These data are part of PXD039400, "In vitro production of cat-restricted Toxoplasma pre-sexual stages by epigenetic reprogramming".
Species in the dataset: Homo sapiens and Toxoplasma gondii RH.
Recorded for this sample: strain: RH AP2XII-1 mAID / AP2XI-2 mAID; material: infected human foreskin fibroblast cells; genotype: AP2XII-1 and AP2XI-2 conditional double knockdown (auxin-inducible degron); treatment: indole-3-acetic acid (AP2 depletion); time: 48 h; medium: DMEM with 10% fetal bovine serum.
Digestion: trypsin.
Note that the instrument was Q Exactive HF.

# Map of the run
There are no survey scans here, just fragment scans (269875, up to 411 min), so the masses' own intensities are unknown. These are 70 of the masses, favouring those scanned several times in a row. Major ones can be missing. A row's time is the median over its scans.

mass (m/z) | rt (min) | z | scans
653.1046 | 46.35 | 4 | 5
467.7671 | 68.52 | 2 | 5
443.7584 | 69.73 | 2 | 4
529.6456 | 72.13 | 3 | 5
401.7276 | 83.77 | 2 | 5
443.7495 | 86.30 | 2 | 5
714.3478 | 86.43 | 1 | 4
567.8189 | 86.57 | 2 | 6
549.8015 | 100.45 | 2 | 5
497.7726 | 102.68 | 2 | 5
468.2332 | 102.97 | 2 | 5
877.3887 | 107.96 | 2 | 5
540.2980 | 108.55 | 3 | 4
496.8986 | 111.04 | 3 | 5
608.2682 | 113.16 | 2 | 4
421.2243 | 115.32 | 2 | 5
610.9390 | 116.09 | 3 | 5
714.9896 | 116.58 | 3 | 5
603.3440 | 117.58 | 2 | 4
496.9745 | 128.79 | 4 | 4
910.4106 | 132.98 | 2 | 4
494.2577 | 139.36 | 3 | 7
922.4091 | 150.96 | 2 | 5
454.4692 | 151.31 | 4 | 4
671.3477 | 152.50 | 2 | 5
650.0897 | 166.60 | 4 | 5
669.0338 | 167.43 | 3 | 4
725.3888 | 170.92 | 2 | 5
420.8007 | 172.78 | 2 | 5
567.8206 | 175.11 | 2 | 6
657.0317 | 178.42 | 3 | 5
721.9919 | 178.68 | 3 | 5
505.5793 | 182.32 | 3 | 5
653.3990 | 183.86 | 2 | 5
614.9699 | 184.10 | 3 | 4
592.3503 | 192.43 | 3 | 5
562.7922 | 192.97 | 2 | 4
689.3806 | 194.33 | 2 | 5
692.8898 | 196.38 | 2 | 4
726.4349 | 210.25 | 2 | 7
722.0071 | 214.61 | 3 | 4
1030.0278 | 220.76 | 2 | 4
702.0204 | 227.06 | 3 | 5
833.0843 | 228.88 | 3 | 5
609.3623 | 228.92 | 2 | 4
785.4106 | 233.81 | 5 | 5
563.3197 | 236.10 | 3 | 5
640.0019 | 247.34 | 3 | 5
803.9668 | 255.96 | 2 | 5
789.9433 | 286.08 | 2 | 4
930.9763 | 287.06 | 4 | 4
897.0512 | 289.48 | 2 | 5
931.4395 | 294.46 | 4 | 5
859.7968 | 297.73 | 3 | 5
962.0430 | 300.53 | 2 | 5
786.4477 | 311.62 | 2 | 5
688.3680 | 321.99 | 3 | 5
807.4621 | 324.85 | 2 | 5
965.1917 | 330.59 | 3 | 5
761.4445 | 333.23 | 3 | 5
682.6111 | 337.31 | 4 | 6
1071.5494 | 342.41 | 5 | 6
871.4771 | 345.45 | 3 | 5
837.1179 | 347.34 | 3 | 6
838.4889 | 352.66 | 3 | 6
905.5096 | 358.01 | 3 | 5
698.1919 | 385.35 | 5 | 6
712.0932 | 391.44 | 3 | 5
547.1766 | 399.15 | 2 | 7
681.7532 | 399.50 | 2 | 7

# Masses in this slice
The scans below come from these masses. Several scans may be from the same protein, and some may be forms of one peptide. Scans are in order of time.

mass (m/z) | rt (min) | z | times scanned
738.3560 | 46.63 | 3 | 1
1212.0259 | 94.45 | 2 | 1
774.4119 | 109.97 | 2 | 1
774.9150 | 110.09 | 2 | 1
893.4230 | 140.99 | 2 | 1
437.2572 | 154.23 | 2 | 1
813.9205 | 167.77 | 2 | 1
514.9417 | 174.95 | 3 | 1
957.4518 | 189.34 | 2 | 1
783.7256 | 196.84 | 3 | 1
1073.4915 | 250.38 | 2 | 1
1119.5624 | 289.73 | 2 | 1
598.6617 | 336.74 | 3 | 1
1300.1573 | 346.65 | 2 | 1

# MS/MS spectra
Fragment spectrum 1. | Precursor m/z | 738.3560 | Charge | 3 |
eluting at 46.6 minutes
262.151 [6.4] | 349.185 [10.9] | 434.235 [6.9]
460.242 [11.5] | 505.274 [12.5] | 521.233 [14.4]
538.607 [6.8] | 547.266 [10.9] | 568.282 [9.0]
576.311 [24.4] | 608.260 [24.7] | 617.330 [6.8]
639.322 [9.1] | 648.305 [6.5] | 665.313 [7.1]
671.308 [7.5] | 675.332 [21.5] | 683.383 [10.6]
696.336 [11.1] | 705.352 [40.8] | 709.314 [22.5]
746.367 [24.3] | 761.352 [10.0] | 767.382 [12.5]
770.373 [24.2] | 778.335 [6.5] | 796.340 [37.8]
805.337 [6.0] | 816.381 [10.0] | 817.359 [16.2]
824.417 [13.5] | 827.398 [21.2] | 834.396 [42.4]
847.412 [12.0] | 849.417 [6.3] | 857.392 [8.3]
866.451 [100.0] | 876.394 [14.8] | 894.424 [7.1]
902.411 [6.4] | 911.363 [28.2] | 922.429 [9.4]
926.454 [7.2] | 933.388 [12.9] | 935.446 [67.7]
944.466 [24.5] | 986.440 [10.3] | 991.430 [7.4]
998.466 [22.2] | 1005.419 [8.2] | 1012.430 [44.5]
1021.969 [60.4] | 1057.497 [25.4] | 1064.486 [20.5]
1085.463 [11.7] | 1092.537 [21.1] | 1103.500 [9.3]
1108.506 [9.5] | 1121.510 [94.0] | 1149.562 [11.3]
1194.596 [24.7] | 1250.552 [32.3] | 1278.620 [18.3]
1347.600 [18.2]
First choice: VAAGRPADQPEGETEEAASTAR (0.99)
What each peak is: 434.235 = y4; 505.274 = y5; 576.311 = y6; 705.352 = y7; 816.381 = y8-H2O; 817.359 = y8-NH3; 834.396 = y8; 849.417 = b9-NH3; 866.451 = b9; 935.446 = y9; 986.440 = y19²⁺; 1021.969 = y20²⁺; 1057.497 = y21²⁺; 1064.486 = y10; 1092.537 = b11; 1103.500 = y11-H2O; 1121.510 = y11; 1149.562 = b12; 1250.552 = y12; 1278.620 = b13; 1347.600 = y13
Probable second peptide in the scan: QEKPAEKPAETPVATSPTATDSTSGDSSR (4+), giving 262.151 = y2; 349.185 = y3; 521.233 = y5; 608.260 = y6; 709.314 = y7; 796.340 = y8

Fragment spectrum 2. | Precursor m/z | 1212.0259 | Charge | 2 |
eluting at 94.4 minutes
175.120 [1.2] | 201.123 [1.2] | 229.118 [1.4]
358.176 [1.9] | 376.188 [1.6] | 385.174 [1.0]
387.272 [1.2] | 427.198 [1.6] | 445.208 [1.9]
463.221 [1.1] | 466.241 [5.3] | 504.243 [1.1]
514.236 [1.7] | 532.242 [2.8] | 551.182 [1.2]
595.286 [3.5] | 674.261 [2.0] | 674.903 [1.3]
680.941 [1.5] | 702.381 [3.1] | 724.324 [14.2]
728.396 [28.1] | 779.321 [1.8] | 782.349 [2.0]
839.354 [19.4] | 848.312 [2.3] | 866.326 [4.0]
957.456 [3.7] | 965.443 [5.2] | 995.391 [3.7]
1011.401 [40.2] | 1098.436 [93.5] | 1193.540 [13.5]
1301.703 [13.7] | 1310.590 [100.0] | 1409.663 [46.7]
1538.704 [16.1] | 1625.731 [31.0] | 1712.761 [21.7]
First choice: no reliable match

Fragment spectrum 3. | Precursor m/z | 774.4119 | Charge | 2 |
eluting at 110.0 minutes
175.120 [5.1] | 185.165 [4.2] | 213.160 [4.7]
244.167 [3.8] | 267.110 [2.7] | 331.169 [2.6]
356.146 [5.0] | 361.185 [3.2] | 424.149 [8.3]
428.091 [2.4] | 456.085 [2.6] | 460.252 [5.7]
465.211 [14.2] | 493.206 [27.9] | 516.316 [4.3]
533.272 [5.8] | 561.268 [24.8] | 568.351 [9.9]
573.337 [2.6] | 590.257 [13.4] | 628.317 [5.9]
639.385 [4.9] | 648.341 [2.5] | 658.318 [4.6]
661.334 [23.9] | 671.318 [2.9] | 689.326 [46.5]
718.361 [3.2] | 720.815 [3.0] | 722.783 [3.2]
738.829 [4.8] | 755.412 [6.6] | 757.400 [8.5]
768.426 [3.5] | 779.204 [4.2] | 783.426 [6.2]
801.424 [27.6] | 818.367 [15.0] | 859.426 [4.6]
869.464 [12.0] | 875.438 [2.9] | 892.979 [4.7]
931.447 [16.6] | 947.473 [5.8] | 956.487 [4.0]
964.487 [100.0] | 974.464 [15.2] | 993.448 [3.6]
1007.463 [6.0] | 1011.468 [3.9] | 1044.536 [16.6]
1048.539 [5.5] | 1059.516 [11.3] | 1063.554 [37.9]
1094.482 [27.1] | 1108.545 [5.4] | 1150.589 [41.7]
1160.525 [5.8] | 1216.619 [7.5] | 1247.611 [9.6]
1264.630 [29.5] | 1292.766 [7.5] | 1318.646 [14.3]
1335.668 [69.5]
First choice: VLANSVYNNIVADR (0.99)
What each peak is: 175.120 = y1; 185.165 = a2; 213.160 = b2; 361.185 = y3; 460.252 = y4; 573.337 = y5; 801.424 = y7; 964.487 = y8; 1063.554 = y9; 1150.589 = y10; 1247.611 = y11-NH3; 1264.630 = y11; 1318.646 = y12-NH3; 1335.668 = y12

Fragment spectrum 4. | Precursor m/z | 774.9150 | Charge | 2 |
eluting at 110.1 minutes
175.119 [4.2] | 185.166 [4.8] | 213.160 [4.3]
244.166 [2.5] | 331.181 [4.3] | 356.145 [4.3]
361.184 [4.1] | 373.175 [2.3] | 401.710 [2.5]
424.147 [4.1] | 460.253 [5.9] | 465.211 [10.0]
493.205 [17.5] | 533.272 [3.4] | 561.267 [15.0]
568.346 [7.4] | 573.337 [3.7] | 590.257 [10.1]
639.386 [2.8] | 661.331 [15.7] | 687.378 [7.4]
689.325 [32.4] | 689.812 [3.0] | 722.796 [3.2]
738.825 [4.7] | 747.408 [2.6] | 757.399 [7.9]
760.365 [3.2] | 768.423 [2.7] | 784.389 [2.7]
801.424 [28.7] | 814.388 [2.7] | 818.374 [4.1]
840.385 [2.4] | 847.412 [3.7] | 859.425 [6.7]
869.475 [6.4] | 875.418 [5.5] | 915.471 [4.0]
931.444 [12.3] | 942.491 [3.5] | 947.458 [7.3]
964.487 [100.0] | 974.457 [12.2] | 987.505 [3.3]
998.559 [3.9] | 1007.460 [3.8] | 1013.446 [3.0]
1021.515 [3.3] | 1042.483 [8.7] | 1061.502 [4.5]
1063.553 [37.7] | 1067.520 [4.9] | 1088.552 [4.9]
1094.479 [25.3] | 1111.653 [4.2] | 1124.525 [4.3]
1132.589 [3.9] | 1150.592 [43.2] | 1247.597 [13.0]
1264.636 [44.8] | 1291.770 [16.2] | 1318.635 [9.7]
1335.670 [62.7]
First choice: VLANSVYNNIVADR as its M+1 isotope (0.99)
What each peak is: 175.119 = y1; 185.166 = a2; 213.160 = b2; 361.184 = y3; 460.253 = y4; 573.337 = y5; 687.378 = y6; 747.408 = b7; 801.424 = y7; 947.458 = y8-NH3; 964.487 = y8; 1063.553 = y9; 1150.592 = y10; 1247.597 = y11-NH3; 1264.636 = y11; 1318.635 = y12-NH3; 1335.670 = y12

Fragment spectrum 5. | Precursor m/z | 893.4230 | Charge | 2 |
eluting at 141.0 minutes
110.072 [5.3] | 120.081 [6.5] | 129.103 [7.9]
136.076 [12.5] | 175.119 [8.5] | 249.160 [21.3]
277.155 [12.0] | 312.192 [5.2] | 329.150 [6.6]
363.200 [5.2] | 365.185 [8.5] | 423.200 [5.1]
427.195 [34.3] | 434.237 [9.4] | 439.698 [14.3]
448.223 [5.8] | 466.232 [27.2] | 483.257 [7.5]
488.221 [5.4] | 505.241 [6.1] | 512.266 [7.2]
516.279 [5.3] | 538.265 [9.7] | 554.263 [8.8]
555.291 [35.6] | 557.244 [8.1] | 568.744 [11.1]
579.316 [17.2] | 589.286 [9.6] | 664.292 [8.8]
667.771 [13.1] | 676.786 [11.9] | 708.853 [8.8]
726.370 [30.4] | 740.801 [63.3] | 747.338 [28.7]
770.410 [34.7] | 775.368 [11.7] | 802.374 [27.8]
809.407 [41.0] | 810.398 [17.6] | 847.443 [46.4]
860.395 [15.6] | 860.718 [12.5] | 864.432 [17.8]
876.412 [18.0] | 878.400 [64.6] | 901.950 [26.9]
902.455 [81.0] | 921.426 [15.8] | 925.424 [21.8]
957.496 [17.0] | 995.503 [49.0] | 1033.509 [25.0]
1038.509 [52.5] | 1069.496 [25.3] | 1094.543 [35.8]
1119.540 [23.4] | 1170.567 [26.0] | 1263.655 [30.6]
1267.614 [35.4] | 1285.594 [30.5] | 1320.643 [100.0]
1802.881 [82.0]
First choice: unknown

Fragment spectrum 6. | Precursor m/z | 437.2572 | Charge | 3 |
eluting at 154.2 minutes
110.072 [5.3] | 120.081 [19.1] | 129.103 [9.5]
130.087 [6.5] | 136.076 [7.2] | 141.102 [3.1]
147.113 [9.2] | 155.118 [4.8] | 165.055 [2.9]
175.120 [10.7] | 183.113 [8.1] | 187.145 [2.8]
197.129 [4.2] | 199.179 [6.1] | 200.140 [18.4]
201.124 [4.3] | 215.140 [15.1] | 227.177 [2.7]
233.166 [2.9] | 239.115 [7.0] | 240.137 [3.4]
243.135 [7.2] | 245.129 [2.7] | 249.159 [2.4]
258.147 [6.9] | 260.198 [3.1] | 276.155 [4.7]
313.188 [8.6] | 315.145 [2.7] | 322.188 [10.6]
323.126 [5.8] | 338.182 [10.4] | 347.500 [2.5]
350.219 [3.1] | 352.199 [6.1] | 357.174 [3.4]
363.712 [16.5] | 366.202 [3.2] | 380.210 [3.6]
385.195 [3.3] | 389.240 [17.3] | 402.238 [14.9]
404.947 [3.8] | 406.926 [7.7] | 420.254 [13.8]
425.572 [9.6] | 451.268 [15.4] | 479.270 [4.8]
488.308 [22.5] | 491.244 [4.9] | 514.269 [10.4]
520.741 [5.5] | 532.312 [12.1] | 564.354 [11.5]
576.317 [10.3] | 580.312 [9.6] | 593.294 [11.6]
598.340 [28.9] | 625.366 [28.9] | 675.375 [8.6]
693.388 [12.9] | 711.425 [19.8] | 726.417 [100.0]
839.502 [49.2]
First choice: NLELITHVLEK as its M+1 isotope (0.90) / EKGRLLSHIEK (0.05)
More than one sequence is compatible with the scan.
What each peak is (first sequence): 110.072 = imm H; 129.103 = y1-H2O; 130.087 = y1-NH3; 147.113 = y1; 187.145 = internal IT-CO; 197.129 = internal IT-H2O; 199.179 = internal LI-CO; 200.140 = a2; 215.140 = internal IT; 227.177 = internal LI; 239.115 = internal TH; 243.135 = internal LE; 258.147 = y2-H2O; 276.155 = y2; 313.188 = y5²⁺; 338.182 = internal THV; 350.219 = internal HVL; 352.199 = internal ITH; 357.174 = b3; 363.712 = y6²⁺; 389.240 = y3; 420.254 = y7²⁺; 451.268 = internal ITHV; 488.308 = y4; 532.312 = y9-H2O²⁺; 625.366 = y5; 726.417 = y6; 839.502 = y7

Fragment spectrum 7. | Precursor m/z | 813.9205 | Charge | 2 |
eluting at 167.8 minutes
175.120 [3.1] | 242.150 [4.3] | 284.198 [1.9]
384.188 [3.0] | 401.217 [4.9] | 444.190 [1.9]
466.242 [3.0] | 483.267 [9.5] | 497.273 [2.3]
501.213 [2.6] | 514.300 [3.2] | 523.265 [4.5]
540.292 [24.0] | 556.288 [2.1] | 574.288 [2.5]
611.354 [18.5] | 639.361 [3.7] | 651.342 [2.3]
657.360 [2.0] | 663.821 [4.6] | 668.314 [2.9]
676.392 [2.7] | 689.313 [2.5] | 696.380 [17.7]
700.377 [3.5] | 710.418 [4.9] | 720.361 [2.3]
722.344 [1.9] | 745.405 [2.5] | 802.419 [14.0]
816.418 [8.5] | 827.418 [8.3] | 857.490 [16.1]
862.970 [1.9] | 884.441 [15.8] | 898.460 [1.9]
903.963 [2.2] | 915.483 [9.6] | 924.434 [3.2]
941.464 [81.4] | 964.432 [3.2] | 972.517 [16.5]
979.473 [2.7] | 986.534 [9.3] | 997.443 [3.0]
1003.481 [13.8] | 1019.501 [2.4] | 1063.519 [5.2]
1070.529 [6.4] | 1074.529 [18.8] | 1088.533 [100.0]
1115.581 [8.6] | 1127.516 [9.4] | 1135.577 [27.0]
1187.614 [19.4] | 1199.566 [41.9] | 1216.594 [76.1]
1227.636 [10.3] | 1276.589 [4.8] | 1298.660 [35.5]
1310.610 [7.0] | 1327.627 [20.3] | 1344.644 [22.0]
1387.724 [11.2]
First choice: LSQYYDFVPIPER (0.90)
What each peak is: 175.120 = y1; 384.188 = y3-NH3; 401.217 = y3; 497.273 = y4-NH3; 514.300 = y4; 611.354 = y5; 710.418 = y6; 857.490 = y7; 972.517 = y8; 1135.577 = y9

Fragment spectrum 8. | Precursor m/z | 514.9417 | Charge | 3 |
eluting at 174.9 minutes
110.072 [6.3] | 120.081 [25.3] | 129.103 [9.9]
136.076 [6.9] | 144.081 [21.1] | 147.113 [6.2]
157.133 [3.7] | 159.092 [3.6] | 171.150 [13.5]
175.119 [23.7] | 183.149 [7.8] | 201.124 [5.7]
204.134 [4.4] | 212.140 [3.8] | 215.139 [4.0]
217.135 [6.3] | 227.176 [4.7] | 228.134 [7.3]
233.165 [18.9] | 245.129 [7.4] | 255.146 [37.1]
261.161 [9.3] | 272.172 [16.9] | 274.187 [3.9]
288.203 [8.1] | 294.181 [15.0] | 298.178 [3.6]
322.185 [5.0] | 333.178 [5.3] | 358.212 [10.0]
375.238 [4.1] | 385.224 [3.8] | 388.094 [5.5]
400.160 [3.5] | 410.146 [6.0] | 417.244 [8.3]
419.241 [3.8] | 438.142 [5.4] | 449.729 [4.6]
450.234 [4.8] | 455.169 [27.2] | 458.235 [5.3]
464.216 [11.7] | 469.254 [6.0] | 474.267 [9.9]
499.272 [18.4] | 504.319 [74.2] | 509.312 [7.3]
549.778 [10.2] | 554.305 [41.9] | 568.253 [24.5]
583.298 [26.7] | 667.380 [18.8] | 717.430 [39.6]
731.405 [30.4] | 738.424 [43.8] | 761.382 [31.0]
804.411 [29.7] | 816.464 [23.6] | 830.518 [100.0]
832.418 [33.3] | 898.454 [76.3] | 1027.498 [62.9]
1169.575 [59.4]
First choice: IFLAAEC(cam)ALHELR (0.99)
What each peak is: 110.072 = imm H; 120.081 = imm F; 175.119 = y1; 233.165 = a2; 261.161 = b2; 288.203 = y2; 322.185 = internal ALH; 417.244 = y3; 449.729 = y7²⁺; 450.234 = y7²⁺ iso1; 549.778 = y9²⁺; 554.305 = y4; 667.380 = y5; 738.424 = y6; 898.454 = y7; 1027.498 = y8; 1169.575 = y10

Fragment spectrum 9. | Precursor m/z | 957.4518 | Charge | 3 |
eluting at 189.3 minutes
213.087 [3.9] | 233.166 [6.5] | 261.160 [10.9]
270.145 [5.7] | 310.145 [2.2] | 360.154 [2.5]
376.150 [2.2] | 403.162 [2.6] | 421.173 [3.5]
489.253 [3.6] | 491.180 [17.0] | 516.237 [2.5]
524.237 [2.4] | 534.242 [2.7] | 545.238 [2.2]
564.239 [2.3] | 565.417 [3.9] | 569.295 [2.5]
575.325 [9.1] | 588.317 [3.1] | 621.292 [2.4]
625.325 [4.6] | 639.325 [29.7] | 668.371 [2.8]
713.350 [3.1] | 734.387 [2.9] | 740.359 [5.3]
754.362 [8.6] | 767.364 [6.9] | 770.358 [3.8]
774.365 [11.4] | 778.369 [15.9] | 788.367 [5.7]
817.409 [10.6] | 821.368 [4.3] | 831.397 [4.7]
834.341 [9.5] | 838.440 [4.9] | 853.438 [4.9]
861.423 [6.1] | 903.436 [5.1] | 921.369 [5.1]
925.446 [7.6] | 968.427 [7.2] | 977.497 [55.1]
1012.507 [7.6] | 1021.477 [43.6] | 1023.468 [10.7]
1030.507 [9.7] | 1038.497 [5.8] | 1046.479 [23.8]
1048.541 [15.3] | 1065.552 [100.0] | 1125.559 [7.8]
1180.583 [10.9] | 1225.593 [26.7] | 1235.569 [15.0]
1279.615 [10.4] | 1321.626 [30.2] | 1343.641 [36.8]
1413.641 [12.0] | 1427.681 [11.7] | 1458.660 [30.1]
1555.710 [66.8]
First choice: no reliable match

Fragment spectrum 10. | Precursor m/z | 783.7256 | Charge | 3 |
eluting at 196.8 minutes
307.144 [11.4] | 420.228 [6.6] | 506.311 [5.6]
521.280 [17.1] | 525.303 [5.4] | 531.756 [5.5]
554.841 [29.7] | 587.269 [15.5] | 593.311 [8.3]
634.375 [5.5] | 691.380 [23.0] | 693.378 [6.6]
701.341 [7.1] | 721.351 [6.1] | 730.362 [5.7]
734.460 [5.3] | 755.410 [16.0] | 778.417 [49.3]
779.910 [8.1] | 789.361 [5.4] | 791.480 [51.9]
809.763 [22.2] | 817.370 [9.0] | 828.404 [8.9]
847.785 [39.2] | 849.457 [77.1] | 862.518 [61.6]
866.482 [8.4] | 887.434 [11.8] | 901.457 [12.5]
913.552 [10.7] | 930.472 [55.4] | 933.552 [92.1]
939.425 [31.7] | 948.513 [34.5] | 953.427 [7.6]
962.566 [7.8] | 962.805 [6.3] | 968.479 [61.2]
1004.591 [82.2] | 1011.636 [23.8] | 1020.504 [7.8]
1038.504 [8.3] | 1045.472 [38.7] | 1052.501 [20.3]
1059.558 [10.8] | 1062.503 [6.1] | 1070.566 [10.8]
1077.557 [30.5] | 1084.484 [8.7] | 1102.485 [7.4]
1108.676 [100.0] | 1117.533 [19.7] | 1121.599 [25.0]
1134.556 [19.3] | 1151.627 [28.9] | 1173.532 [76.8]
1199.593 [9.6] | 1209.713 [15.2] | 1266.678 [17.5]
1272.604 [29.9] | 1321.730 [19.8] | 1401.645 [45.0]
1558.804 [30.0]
First choice: AYW(diox)QVHLDQVEVASGLTLC(cam)K (0.80)
What each peak is: 307.144 = y2; 420.228 = y3; 521.280 = y4; 587.269 = b9²⁺; 691.380 = y6; 778.417 = y7; 817.370 = b6; 849.457 = y8; 948.513 = y9; 1045.472 = b8; 1059.558 = y10-H2O; 1077.557 = y10; 1173.532 = b9; 1272.604 = b10; 1401.645 = b11

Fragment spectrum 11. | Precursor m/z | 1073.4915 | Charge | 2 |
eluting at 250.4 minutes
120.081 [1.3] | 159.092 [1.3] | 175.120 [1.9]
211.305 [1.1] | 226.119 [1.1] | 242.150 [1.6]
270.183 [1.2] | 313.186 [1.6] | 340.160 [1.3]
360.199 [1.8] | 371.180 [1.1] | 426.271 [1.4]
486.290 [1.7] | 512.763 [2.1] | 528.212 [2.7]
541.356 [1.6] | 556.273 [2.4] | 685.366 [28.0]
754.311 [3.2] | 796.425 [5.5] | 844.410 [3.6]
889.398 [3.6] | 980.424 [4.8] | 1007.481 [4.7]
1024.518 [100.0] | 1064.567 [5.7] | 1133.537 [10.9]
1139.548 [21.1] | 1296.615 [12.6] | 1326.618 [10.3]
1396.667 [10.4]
First choice: no peptide assigned

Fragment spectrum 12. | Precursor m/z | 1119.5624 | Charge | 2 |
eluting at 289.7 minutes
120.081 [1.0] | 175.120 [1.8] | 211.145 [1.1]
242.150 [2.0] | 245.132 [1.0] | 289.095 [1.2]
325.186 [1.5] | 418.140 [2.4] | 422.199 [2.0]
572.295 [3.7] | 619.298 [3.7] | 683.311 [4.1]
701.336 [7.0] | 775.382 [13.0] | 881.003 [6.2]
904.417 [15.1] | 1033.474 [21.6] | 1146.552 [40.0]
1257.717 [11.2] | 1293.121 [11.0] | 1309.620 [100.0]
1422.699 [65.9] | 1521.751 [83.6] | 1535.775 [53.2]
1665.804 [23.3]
First choice: GLLC(cam)GAELLYLEEGVAC(cam)NVR as its M+2 isotope (0.99)
What each peak is: 175.120 = y1; 289.095 = internal C(cam)GA; 418.140 = internal C(cam)GAE; 572.295 = b6; 619.298 = y5; 683.311 = b7-H2O; 701.336 = b7; 775.382 = y7; 904.417 = y8; 1033.474 = y9; 1146.552 = y10; 1309.620 = y11; 1422.699 = y12; 1535.775 = y13

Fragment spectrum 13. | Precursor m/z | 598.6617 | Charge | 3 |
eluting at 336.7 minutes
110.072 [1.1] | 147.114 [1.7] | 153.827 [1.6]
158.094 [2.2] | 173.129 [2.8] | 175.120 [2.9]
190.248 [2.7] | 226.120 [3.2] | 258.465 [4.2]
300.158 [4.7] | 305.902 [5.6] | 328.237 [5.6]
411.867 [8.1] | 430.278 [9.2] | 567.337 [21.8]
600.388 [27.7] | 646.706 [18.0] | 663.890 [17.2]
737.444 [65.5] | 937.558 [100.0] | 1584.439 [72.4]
First choice: AGGC(cam)LLDAVSLAVHAALR (0.90)
What each peak is: 110.072 = imm H; 158.094 = a3; 175.120 = y1; 300.158 = internal LDA; 430.278 = y4; 567.337 = y5; 737.444 = y7; 937.558 = y9

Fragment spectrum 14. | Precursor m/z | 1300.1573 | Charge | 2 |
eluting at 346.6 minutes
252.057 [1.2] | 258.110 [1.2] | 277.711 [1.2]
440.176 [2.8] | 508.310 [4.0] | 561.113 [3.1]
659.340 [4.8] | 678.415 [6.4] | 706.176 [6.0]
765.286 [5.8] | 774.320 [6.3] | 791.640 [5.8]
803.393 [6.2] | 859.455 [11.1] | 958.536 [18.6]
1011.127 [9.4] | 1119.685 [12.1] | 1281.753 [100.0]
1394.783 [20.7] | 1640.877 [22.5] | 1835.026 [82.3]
First choice: EAAGEC(cam)FPVEDIPIIVTVGEIANR (0.60)
What each peak is: 258.110 = internal AGE; 440.176 = b5-H2O; 659.340 = y6; 765.286 = b7; 859.455 = y8; 958.536 = y9; 1281.753 = y12; 1835.026 = y17

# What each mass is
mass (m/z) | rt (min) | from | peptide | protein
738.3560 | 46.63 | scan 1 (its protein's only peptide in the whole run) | VAAGRPADQPEGETEEAASTAR | CAF1 family ribonuclease (B9QQ96) (rests on one peptide)
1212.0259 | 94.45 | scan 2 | unknown | -
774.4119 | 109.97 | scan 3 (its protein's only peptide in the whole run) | VLANSVYNNIVADR | DNA/RNA-binding protein KIN17 (V4Z9P9) (rests on one peptide)
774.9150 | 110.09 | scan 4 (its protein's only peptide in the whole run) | VLANSVYNNIVADR as its M+1 isotope | DNA/RNA-binding protein KIN17 (V4Z9P9) (rests on one peptide)
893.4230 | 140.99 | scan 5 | unknown | -
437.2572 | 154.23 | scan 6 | NLELITHVLEK as its M+1 isotope | Protein FAM98A (A0A125YK93)
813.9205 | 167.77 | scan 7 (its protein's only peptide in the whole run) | LSQYYDFVPIPER | AP complex subunit sigma (B9PIV6) (rests on one peptide)
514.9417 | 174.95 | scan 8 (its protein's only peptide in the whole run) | IFLAAEC(cam)ALHELR | glutamate--cysteine ligase (B6KJV5) (rests on one peptide)
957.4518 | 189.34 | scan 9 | unknown | -
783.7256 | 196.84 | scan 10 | AYW(diox)QVHLDQVEVASGLTLC(cam)K (uncertain) | CTSD, if the peptide is right
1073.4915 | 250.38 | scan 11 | unknown | -
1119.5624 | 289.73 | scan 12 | GLLC(cam)GAELLYLEEGVAC(cam)NVR as its M+2 isotope | Ribosomal RNA-processing protein 42 (A0A125YQ07)
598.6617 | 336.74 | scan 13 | AGGC(cam)LLDAVSLAVHAALR | Ribosomal RNA-processing protein 42 (A0A125YQ07)
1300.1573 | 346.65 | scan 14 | EAAGEC(cam)FPVEDIPIIVTVGEIANR (uncertain) | Ribosomal RNA-processing protein 42 (A0A125YQ07), if the peptide is right

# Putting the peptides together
- Scans 12 and 13: 2 peptides of Ribosomal RNA-processing protein 42 (BN1205_046610, A0A125YQ07, Toxoplasma gondii). These scans cover residues 38-57 and 184-201 of its 344 residues. Scan 14 may belong here too.